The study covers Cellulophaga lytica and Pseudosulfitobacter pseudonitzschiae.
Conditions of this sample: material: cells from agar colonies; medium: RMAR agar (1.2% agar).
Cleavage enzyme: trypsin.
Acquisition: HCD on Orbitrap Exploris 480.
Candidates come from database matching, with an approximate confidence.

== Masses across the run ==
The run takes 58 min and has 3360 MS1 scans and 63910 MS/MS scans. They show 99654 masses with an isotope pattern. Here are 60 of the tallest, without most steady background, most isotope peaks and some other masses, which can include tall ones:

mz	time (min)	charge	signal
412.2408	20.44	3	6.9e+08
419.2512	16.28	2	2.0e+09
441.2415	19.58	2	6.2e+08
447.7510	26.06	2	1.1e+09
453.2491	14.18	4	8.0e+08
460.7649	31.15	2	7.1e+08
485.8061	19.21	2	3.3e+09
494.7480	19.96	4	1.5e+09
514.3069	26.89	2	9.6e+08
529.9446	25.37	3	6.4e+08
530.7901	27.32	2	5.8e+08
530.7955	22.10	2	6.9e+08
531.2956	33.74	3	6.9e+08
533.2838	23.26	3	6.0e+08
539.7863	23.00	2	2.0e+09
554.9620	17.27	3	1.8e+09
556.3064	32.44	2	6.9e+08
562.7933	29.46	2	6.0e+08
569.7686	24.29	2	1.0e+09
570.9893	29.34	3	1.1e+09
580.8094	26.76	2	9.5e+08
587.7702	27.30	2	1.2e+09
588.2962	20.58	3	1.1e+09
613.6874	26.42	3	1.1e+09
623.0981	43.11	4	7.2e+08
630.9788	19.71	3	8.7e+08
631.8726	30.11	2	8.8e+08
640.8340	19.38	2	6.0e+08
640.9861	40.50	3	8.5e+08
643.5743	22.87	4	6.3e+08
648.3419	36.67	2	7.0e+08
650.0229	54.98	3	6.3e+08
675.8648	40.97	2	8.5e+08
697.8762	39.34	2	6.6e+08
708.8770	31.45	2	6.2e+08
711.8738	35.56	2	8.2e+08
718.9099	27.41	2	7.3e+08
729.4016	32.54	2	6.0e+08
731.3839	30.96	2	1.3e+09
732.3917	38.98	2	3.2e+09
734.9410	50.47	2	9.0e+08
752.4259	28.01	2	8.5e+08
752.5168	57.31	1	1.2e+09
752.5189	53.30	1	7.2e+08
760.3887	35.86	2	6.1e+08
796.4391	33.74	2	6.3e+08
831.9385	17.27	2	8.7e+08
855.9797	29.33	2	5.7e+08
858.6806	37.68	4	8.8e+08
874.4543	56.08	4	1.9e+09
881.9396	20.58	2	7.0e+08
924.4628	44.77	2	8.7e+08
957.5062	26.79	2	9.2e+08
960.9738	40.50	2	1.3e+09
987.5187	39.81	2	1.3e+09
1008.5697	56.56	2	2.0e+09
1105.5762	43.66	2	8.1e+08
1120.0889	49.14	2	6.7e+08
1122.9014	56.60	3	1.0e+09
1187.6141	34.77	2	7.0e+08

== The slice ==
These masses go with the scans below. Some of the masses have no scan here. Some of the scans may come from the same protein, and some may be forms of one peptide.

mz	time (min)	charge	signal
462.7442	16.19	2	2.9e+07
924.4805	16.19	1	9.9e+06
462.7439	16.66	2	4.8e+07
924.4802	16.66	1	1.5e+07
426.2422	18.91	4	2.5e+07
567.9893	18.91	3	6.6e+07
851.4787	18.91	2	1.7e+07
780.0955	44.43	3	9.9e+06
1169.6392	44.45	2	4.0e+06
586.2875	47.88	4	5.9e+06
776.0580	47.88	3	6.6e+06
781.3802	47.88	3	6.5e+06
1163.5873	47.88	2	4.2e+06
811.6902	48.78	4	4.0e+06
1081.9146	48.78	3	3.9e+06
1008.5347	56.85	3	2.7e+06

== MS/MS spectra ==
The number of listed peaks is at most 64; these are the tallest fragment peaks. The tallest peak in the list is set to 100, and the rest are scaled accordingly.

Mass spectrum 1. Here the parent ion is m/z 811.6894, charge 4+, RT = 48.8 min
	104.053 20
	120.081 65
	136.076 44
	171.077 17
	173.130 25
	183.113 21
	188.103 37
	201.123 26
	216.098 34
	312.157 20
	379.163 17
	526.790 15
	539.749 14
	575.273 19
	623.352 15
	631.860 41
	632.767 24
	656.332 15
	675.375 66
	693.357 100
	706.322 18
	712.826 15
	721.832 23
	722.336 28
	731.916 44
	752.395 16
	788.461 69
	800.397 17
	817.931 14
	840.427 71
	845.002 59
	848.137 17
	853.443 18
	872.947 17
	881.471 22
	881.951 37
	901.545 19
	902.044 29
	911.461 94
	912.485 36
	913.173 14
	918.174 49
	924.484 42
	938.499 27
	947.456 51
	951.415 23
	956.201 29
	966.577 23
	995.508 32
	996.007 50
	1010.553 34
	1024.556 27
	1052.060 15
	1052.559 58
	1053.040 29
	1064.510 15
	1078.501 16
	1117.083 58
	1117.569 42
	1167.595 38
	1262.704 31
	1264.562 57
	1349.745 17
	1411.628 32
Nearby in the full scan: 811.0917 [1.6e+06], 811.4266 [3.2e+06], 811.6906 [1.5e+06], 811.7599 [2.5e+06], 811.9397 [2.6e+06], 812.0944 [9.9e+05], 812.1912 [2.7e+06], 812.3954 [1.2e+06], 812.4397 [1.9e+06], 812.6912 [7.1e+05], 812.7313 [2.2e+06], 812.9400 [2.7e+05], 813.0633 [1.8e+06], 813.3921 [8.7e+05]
Call: NTYLPNHDTSGLEILILSPLKATEYTLAR
Reliability: high, 99%
Also possible: none close
Fragment assignments:
| m/z | ion |
|---|---|
| 136.076 | Y immonium |
| 188.103 | a(2) |
| 216.098 | b(2) |
| 379.163 | b(3) |
| 526.790 | y(9)^2 |
| 623.352 | y(5) |
| 631.860 | y(11)^2 |
| 675.375 | y(12)^2 |
| 712.826 | b(13)-18^2 |
| 721.832 | b(13)^2 |
| 722.336 | b(13)^2+i |
| 731.916 | y(13)^2 |
| 752.395 | y(6) |
| 788.461 | y(14)^2 |
| 845.002 | y(15)^2 |
| 853.443 | y(7) |
| 901.545 | y(16)^2 |
| 902.044 | y(16)^2+i |
| 918.174 | y(25)^3 |
| 924.484 | y(8) |
| 1262.704 | y(11) |
| 1349.745 | y(12) |

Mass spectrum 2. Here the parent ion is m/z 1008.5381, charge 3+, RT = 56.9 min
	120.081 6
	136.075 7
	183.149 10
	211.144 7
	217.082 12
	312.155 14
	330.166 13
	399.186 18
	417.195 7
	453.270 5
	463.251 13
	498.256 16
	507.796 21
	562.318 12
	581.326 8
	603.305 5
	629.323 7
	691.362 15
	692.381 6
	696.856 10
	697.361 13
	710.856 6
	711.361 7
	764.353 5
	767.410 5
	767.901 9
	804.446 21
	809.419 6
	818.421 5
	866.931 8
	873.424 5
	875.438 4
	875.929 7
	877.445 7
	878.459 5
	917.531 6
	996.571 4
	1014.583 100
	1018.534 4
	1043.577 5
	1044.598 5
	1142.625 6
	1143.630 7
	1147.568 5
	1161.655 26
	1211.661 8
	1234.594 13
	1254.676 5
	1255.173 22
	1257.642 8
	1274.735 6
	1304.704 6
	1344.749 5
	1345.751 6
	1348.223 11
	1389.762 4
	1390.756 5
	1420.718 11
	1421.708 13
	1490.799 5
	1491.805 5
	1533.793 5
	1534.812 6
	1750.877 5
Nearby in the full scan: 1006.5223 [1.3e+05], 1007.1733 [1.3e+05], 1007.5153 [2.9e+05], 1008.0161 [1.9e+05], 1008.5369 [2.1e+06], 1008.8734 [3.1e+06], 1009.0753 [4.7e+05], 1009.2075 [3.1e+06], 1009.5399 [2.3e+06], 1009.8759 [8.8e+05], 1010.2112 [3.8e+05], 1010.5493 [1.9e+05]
Call: DTISVSGNVLRDYLTDLFPILEVGTSAK
Reliability: high, 99%
Also possible: none close
Fragment assignments:
| m/z | ion |
|---|---|
| 120.081 | F immonium |
| 136.075 | Y immonium |
| 183.149 | internal-PI-28 |
| 211.144 | internal-PI |
| 217.082 | b(2) |
| 312.155 | b(3)-18 |
| 330.166 | b(3) |
| 399.186 | b(4)-18 |
| 417.195 | b(4) |
| 453.270 | internal-PILE |
| 463.251 | y(5) |
| 498.256 | b(5)-18 |
| 507.796 | y(10)^2 |
| 562.318 | y(6) |
| 581.326 | y(11)^2 |
| 603.305 | b(6) |
| 629.323 | b(12)^2 |
| 691.362 | y(7) |
| 710.856 | b(13)^2 |
| 711.361 | b(13)^2+i |
| 804.446 | y(8) |
| 809.419 | b(15)-17^2 |
| 866.931 | b(16)-17^2 |
| 873.424 | b(9) |
| 875.438 | b(16)^2 |
| 917.531 | y(9) |
| 996.571 | y(10)-18 |
| 1014.583 | y(10) |
| 1142.625 | b(11) |
| 1143.630 | y(11)-18 |
| 1161.655 | y(11) |
| 1254.676 | y(23)^2 |
| 1257.642 | b(12) |
| 1274.735 | y(12) |
| 1389.762 | y(13) |
| 1390.756 | y(13)+i |
| 1420.718 | b(13) |
| 1490.799 | y(14) |
| 1491.805 | y(14)+i |
| 1533.793 | b(14) |

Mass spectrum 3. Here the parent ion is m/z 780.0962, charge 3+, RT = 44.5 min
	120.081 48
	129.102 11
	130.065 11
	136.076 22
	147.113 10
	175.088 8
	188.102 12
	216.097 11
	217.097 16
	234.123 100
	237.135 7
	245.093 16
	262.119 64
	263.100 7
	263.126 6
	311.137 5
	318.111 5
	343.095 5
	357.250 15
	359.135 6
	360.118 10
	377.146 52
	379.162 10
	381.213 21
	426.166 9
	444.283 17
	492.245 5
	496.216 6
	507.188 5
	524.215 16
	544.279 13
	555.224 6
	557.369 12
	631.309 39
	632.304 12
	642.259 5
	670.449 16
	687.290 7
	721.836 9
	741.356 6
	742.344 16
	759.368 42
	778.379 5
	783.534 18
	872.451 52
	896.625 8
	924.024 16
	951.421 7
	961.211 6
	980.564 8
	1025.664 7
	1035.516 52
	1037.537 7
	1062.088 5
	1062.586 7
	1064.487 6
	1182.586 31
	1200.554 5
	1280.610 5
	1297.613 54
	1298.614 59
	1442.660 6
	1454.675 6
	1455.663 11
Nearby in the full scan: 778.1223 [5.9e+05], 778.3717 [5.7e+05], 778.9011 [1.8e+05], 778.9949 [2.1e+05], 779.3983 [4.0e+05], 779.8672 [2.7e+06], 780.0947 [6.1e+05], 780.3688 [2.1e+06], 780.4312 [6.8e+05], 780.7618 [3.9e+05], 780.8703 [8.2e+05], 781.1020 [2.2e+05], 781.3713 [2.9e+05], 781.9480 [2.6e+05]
Relative to scan 1, the neutral mass is about 905.46 Da lighter. Shared peaks include that scan's b(2), b(3) and b(13)^2. Shifted by that mass: that scan's y(11) to 357.250 (y(3) here), y(12) to 444.283 (y(4) here).
Call: NTYLPNHDTSGLEILILSPLK
Reliability: high, 99%
Also possible: none close
Fragment assignments:
| m/z | ion |
|---|---|
| 129.102 | y(1)-18 |
| 136.076 | Y immonium |
| 147.113 | y(1) |
| 188.102 | a(2) |
| 216.097 | b(2) |
| 357.250 | y(3) |
| 379.162 | b(3) |
| 444.283 | y(4) |
| 492.245 | b(4) |
| 557.369 | y(5) |
| 670.449 | y(6) |
| 721.836 | b(13)^2 |
| 778.379 | b(14)^2 |
| 783.534 | y(7) |
| 896.625 | y(8) |
| 924.024 | y(17)^2 |
| 980.564 | y(18)^2 |
| 1025.664 | y(9) |
| 1062.088 | y(19)^2 |
| 1062.586 | y(19)^2+i |
| 1442.660 | b(13) |

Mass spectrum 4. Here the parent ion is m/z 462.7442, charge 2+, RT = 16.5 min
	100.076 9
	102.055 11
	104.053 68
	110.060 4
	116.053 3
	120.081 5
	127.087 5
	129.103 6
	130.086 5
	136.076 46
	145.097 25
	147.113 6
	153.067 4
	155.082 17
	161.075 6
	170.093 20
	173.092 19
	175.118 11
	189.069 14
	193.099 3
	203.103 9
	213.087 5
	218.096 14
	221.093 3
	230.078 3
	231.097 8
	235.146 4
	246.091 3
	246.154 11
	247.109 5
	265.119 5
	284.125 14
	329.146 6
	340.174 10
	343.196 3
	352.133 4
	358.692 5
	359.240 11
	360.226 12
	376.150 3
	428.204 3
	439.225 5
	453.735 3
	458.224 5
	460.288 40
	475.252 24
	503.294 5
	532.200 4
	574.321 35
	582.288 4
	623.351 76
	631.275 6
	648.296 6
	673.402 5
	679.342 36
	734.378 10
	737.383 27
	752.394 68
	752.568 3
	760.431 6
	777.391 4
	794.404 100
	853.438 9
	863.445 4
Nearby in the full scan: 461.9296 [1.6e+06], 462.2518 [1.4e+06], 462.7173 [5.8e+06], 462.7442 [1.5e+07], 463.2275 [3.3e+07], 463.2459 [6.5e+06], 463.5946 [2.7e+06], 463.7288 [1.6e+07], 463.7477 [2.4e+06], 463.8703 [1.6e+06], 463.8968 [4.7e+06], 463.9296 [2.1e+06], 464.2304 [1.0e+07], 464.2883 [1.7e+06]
Compared with scan 1, the neutral mass is about 2319.25 Da lighter. Recurring here: scan 1's y(5), y(6) and y(7).
Call: ATEYTLAR
Reliability: high, 99%
Also possible: none close
Fragment assignments:
| m/z | ion |
|---|---|
| 102.055 | E immonium |
| 136.076 | Y immonium |
| 145.097 | a(2) |
| 155.082 | b(2)-18 |
| 173.092 | b(2) |
| 175.118 | y(1) |
| 203.103 | internal-TE-28 |
| 213.087 | internal-TE-18 |
| 231.097 | internal-TE |
| 246.154 | y(2) |
| 247.109 | internal-YT-18 |
| 265.119 | internal-YT |
| 284.125 | b(3)-18 |
| 359.240 | y(3) |
| 453.735 | parent-18^2 |
| 460.288 | y(4) |
| 623.351 | y(5) |
| 734.378 | y(6)-18 |
| 752.394 | y(6) |
| 853.438 | y(7) |
Apparently also in the isolation window: MGYVDNVK (2+), giving y(1) 147.113, b(2) 189.069, b(3) 352.133, y(3) 360.226, y(4) 475.252, y(5) 574.321, y(6) 737.383, y(7) 794.404

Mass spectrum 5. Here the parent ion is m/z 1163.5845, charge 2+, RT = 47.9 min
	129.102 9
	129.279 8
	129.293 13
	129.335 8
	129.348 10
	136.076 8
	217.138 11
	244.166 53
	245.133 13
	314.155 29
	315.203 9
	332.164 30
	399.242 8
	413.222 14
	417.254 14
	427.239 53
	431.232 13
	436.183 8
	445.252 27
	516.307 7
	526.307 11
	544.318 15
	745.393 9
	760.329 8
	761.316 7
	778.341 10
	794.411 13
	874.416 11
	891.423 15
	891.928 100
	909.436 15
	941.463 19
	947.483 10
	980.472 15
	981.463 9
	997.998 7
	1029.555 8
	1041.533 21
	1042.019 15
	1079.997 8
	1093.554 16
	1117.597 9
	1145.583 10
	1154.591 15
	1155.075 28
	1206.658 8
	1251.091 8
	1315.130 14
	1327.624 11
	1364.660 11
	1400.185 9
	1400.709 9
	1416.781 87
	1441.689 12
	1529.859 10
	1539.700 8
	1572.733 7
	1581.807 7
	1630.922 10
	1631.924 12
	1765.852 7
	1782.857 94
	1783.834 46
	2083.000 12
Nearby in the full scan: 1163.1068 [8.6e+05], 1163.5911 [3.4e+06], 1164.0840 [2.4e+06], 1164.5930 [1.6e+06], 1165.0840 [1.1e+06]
Call: MLSIVPLMNGGGLFETGAGGSAPK with a sodium ion in place of a proton (+21.982 Da); the site is not settled
Reliability: low, 40%
Also possible: none close
Fragment assignments:
| m/z | ion |
|---|---|
| 129.102 | y(1)-18 |
| 217.138 | a(2) |
| 244.166 | y(2) |
| 245.133 | b(2) |
| 314.155 | b(3)-18 |
| 315.203 | y(3) |
| 332.164 | b(3) |
| 417.254 | a(4) |
| 427.239 | b(4)-18 |
| 445.252 | b(4) |
| 526.307 | b(5)-18 |
| 544.318 | b(5) |
| 745.393 | y(9) |
| 778.341 | y(17)-17^2 |
| 891.928 | y(19)^2 |
| 941.463 | y(20)^2 |
| 997.998 | y(21)^2 |
| 1041.533 | y(22)^2 |
| 1154.591 | parent-18^2 |
| 1155.075 | parent-17^2 |
| 1327.624 | y(15) |
| 1441.689 | y(16) |
| 1572.733 | y(17) |
| 1581.807 | b(15) |
| 1765.852 | y(19)-17 |
| 1782.857 | y(19) |
| 2083.000 | b(22) |

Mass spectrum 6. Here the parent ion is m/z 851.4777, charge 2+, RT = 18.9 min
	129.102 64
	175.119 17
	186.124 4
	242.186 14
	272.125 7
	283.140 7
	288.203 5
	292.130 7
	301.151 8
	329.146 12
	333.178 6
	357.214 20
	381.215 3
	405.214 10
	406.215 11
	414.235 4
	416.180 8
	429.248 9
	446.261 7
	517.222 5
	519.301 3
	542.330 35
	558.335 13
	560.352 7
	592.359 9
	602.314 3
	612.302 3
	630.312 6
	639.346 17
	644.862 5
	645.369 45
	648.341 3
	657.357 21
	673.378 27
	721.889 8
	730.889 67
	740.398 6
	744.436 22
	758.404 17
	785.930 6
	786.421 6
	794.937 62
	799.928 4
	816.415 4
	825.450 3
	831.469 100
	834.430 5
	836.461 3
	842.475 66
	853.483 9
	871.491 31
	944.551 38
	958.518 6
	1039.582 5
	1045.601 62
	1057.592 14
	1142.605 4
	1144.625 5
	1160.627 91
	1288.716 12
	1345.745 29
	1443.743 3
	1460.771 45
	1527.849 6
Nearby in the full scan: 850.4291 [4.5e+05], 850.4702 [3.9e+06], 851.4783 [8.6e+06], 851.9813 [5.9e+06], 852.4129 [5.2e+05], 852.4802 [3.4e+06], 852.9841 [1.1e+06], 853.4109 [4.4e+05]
Call: IKDGKDTISVSGNVLR
Reliability: high, 99%
Also possible: none close
Fragment assignments:
| m/z | ion |
|---|---|
| 175.119 | y(1) |
| 186.124 | internal-GK |
| 242.186 | b(2) |
| 288.203 | y(2) |
| 301.151 | internal-KDG |
| 357.214 | b(3) |
| 414.235 | b(4) |
| 416.180 | internal-DGKD |
| 429.248 | internal-KDGK |
| 542.330 | b(5) |
| 558.335 | y(5) |
| 639.346 | b(6)-18 |
| 644.862 | y(12)^2 |
| 645.369 | y(6) |
| 657.357 | b(6) |
| 673.378 | y(13)^2 |
| 721.889 | y(14)-18^2 |
| 730.889 | y(14)^2 |
| 740.398 | b(7)-18 |
| 744.436 | y(7) |
| 758.404 | b(7) |
| 785.930 | y(15)-18^2 |
| 786.421 | y(15)-17^2 |
| 794.937 | y(15)^2 |
| 831.469 | y(8) |
| 842.475 | parent-18^2 |
| 853.483 | b(8)-18 |
| 871.491 | b(8) |
| 944.551 | y(9) |
| 958.518 | b(9) |
| 1039.582 | b(10)-18 |
| 1045.601 | y(10) |
| 1057.592 | b(10) |
| 1144.625 | b(11) |
| 1160.627 | y(11) |
| 1288.716 | y(12) |
| 1345.745 | y(13) |
| 1443.743 | y(14)-17 |
| 1460.771 | y(14) |
| 1527.849 | b(15) |

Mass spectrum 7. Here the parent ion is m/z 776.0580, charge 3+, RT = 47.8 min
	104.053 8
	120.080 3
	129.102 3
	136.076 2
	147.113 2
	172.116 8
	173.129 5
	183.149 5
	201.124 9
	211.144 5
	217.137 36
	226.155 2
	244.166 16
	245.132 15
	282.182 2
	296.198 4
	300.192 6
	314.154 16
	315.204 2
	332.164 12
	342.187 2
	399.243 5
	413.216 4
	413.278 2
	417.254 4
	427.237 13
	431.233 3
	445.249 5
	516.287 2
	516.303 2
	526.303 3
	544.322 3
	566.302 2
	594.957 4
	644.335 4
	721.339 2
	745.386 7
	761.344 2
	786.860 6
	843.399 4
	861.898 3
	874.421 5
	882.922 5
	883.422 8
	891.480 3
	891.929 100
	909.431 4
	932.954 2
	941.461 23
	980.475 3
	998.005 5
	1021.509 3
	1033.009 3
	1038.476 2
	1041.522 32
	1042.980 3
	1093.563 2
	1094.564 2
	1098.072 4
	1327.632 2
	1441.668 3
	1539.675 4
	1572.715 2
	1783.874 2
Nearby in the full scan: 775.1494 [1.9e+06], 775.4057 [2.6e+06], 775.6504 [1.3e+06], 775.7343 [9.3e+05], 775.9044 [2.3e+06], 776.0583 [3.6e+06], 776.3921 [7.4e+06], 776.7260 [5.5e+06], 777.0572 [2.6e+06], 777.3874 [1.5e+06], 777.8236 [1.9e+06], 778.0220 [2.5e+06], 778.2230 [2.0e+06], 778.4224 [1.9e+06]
Call: none found

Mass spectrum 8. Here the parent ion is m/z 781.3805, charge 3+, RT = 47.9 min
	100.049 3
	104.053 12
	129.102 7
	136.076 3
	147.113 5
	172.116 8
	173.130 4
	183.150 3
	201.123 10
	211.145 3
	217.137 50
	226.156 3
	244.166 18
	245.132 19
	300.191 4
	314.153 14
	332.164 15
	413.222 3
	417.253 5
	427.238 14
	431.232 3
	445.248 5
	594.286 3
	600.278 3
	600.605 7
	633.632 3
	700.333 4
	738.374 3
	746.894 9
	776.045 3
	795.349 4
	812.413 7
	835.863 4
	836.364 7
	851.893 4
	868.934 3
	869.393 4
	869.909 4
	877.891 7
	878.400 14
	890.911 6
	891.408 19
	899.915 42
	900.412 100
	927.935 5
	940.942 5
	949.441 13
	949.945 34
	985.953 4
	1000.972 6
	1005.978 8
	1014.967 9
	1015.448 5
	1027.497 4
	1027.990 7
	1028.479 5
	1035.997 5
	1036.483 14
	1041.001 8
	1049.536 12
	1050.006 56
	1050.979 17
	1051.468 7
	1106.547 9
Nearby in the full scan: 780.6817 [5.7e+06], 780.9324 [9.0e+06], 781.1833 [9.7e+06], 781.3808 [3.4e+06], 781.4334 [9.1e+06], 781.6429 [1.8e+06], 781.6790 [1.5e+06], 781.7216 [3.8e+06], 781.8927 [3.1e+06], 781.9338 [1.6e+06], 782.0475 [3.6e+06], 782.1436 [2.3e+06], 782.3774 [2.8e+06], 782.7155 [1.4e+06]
Call: MLSIVPLMNGGGLFETGAGGSAPK with a calcium ion in place of two protons (+37.947 Da) (unlocalised)
Reliability: low, 40%
Also possible: none close
Fragment assignments:
| m/z | ion |
|---|---|
| 104.053 | M immonium |
| 129.102 | y(1)-18 |
| 147.113 | y(1) |
| 217.137 | a(2) |
| 226.156 | y(2)-18 |
| 244.166 | y(2) |
| 245.132 | b(2) |
| 300.191 | internal-SIV |
| 314.153 | b(3)-18 |
| 332.164 | b(3) |
| 417.253 | a(4) |
| 427.238 | b(4)-18 |
| 445.248 | b(4) |
| 890.911 | y(19)-18^2 |
| 899.915 | y(19)^2 |
| 949.441 | y(20)^2 |
| 1005.978 | y(21)^2 |

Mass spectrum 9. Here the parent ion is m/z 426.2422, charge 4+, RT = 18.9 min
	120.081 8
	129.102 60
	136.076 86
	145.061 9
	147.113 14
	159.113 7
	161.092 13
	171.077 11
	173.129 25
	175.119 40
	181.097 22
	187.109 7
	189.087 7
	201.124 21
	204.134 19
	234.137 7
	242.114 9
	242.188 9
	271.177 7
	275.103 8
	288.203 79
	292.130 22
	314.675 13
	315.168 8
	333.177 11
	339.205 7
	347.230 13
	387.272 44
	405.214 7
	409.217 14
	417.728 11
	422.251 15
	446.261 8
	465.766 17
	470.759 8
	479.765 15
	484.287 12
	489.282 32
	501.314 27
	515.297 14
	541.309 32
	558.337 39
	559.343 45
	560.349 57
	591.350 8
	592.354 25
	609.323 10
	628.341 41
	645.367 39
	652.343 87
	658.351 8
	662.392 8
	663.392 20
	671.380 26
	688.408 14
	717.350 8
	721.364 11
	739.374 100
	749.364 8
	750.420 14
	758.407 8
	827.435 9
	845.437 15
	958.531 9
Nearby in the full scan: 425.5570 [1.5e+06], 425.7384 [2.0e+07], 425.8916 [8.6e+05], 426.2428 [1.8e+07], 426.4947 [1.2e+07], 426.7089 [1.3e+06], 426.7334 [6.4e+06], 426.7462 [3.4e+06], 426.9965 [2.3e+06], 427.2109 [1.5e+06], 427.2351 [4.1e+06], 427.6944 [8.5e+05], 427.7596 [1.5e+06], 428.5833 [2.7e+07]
Same neutral mass as scan 6, in a different charge state and at about the same time. The peaks in common include that scan's b(2), b(7), b(9), y(1), y(2), y(5) and y(6).
Call: IKDGKDTISVSGNVLR
Reliability: high, 98%
Also possible: none close
Fragment assignments:
| m/z | ion |
|---|---|
| 175.119 | y(1) |
| 242.188 | b(2) |
| 271.177 | y(2)-17 |
| 288.203 | y(2) |
| 314.675 | y(6)-17^2 |
| 339.205 | b(3)-18 |
| 387.272 | y(3) |
| 470.759 | b(9)-18^2 |
| 479.765 | b(9)^2 |
| 484.287 | y(4)-17 |
| 501.314 | y(4) |
| 541.309 | y(5)-17 |
| 558.337 | y(5) |
| 628.341 | y(6)-17 |
| 645.367 | y(6) |
| 658.351 | b(13)^2 |
| 758.407 | b(7) |
| 958.531 | b(9) |

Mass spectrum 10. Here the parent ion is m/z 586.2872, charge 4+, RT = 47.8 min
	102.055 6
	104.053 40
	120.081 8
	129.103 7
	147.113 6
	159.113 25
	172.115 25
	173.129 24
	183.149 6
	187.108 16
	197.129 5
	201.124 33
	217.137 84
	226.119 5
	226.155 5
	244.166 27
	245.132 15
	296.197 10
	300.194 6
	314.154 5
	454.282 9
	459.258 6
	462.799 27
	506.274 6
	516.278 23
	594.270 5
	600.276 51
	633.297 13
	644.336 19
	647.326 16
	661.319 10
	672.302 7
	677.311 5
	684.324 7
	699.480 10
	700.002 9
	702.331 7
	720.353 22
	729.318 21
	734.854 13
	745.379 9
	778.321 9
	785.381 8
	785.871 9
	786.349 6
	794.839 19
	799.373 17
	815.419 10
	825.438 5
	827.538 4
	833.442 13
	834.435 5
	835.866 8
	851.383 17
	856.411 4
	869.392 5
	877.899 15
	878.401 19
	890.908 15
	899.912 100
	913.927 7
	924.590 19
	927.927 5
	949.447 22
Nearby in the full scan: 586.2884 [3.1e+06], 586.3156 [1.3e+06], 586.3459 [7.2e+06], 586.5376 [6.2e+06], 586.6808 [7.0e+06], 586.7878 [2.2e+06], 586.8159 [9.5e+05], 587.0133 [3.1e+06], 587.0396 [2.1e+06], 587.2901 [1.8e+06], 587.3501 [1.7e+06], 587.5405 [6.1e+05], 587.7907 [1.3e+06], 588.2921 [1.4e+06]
Call: MLSIVPLMNGGGLFETGAGGSAPK with a calcium ion in place of two protons (+37.947 Da); the site is not settled
Reliability: fairly high, 90%
Also possible: none close
Fragment assignments:
| m/z | ion |
|---|---|
| 104.053 | M immonium |
| 120.081 | F immonium |
| 129.103 | y(1)-18 |
| 147.113 | y(1) |
| 173.129 | internal-LS-28 |
| 197.129 | internal-VP |
| 201.124 | internal-LS |
| 217.137 | a(2) |
| 226.155 | y(2)-18 |
| 244.166 | y(2) |
| 245.132 | b(2) |
| 300.194 | internal-SIV |
| 314.154 | b(3)-18 |
| 459.258 | y(5) |
| 516.278 | y(6) |
| 644.336 | y(8) |
| 672.302 | y(15)^2 |
| 729.318 | y(16)^2 |
| 745.379 | y(9) |
| 794.839 | y(17)^2 |
| 851.383 | y(18)^2 |
| 890.908 | y(19)-18^2 |
| 899.912 | y(19)^2 |
| 949.447 | y(20)^2 |

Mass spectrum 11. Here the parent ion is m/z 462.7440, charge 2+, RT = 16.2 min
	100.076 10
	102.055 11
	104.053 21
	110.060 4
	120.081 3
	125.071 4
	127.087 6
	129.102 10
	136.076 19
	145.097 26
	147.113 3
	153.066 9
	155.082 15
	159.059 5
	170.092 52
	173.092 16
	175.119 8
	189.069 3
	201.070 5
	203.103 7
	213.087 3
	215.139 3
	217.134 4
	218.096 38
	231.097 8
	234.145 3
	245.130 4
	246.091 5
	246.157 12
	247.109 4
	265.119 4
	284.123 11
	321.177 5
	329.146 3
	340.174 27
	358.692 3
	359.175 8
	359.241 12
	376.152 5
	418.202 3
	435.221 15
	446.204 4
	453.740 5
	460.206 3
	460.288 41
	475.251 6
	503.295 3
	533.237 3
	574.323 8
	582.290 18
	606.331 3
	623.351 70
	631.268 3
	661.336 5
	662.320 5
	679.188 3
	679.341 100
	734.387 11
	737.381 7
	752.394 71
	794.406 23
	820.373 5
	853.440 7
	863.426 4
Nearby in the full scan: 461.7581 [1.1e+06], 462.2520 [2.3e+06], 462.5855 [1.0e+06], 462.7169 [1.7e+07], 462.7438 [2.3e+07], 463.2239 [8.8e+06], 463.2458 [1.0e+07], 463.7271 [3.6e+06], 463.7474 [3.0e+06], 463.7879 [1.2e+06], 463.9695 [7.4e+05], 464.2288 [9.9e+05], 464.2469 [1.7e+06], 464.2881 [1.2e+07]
The same precursor as scan 4 and at about the same time. Recurring here: that scan's b(2), y(1), y(2), y(3), y(4), y(5), y(6) and y(7).
Call: ATEYTLAR
Reliability: high, 99%
Also possible: none close
Fragment assignments:
| m/z | ion |
|---|---|
| 102.055 | E immonium |
| 136.076 | Y immonium |
| 145.097 | a(2) |
| 155.082 | b(2)-18 |
| 173.092 | b(2) |
| 175.119 | y(1) |
| 203.103 | internal-TE-28 |
| 213.087 | internal-TE-18 |
| 215.139 | internal-TL |
| 231.097 | internal-TE |
| 246.157 | y(2) |
| 247.109 | internal-YT-18 |
| 265.119 | internal-YT |
| 284.123 | b(3)-18 |
| 359.241 | y(3) |
| 453.740 | parent-18^2 |
| 460.288 | y(4) |
| 606.331 | y(5)-17 |
| 623.351 | y(5) |
| 734.387 | y(6)-18 |
| 752.394 | y(6) |
| 853.440 | y(7) |
Apparently also in the isolation window: MGYVDNVK (2+), giving y(1) 147.113, b(2) 189.069, y(4) 475.251, y(5) 574.323, y(6) 737.381, y(7) 794.406

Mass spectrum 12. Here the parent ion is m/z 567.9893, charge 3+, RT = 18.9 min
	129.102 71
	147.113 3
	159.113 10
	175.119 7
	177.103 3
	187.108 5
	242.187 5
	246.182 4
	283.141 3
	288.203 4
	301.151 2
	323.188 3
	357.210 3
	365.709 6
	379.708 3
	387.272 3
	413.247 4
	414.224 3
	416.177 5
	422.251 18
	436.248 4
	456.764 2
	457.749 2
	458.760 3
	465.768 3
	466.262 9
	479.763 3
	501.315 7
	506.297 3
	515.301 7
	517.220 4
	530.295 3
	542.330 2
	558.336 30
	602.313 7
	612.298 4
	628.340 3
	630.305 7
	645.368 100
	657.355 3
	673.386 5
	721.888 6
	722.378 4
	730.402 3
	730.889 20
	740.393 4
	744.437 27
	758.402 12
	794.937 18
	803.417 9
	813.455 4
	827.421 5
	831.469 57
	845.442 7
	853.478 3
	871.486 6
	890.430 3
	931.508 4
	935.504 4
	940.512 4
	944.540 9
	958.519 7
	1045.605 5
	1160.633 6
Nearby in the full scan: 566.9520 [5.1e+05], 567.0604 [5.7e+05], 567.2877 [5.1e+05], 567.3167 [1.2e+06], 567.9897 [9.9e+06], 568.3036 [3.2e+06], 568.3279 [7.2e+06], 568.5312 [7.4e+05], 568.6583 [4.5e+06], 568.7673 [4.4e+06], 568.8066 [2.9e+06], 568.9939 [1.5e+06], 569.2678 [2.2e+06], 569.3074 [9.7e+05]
The same neutral mass as scan 6, in a different charge state and at about the same time. The peaks in common include that scan's y(5), y(6), y(7), y(8), y(10), y(11), y(14)^2 and y(15)^2.
Call: IKDGKDTISVSGNVLR
Reliability: high, 99%
Also possible: none close
Fragment assignments:
| m/z | ion |
|---|---|
| 159.113 | internal-SV-28 |
| 175.119 | y(1) |
| 187.108 | internal-SV |
| 242.187 | b(2) |
| 288.203 | y(2) |
| 301.151 | internal-KDG |
| 323.188 | y(6)^2 |
| 357.210 | b(3) |
| 379.708 | b(7)^2 |
| 387.272 | y(3) |
| 416.177 | internal-DGKD |
| 436.248 | b(8)^2 |
| 479.763 | b(9)^2 |
| 501.315 | y(4) |
| 530.295 | y(15)^3 |
| 542.330 | b(5) |
| 558.336 | y(5) |
| 628.340 | y(6)-17 |
| 645.368 | y(6) |
| 657.355 | b(6) |
| 721.888 | y(14)-18^2 |
| 722.378 | y(14)-17^2 |
| 730.889 | y(14)^2 |
| 740.393 | b(7)-18 |
| 744.437 | y(7) |
| 758.402 | b(7) |
| 794.937 | y(15)^2 |
| 813.455 | y(8)-18 |
| 831.469 | y(8) |
| 853.478 | b(8)-18 |
| 871.486 | b(8) |
| 940.512 | b(9)-18 |
| 958.519 | b(9) |
| 1045.605 | y(10) |
| 1160.633 | y(11) |

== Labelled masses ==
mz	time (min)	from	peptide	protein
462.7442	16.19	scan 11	ATEYTLAR	Isocitrate dehydrogenase [NADP] (F0RFA8)
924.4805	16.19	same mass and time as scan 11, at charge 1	ATEYTLAR	Isocitrate dehydrogenase [NADP] (F0RFA8)
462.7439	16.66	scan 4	ATEYTLAR	Isocitrate dehydrogenase [NADP] (F0RFA8)
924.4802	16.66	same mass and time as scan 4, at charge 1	ATEYTLAR	Isocitrate dehydrogenase [NADP] (F0RFA8)
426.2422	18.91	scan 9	IKDGKDTISVSGNVLR	Isocitrate dehydrogenase [NADP] (F0RFA8)
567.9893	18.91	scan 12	IKDGKDTISVSGNVLR	Isocitrate dehydrogenase [NADP] (F0RFA8)
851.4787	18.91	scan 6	IKDGKDTISVSGNVLR	Isocitrate dehydrogenase [NADP] (F0RFA8)
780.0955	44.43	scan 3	NTYLPNHDTSGLEILILSPLK	Isocitrate dehydrogenase [NADP] (F0RFA8)
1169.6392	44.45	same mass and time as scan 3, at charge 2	NTYLPNHDTSGLEILILSPLK	Isocitrate dehydrogenase [NADP] (F0RFA8)
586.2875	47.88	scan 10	MLSIVPLMNGGGLFETGAGGSAPK, carrying a calcium ion in place of two protons (+37.947 Da) at an undetermined site	Isocitrate dehydrogenase [NADP] (F0RFA8)
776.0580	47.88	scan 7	unassigned	-
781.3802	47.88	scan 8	MLSIVPLMNGGGLFETGAGGSAPK with a calcium ion in place of two protons (+37.947 Da) (unlocalised) (only a guess)	Isocitrate dehydrogenase [NADP] (F0RFA8), if the peptide is right
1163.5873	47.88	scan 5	MLSIVPLMNGGGLFETGAGGSAPK with a sodium ion in place of a proton (+21.982 Da) (unlocalised) (only a guess)	Isocitrate dehydrogenase [NADP] (F0RFA8), if the peptide is right
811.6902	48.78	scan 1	NTYLPNHDTSGLEILILSPLKATEYTLAR	Isocitrate dehydrogenase [NADP] (F0RFA8)
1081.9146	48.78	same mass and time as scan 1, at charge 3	NTYLPNHDTSGLEILILSPLKATEYTLAR	Isocitrate dehydrogenase [NADP] (F0RFA8)
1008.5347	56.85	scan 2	DTISVSGNVLRDYLTDLFPILEVGTSAK	Isocitrate dehydrogenase [NADP] (F0RFA8)

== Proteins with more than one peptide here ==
- Scans 1, 2, 3, 4, 6, 9, 10, 11 and 12: 6 peptides of Isocitrate dehydrogenase [NADP] (Celly_0015, F0RFA8). These scans cover residues 499-584 of its 736 residues. Scans 5 and 8 may belong here too.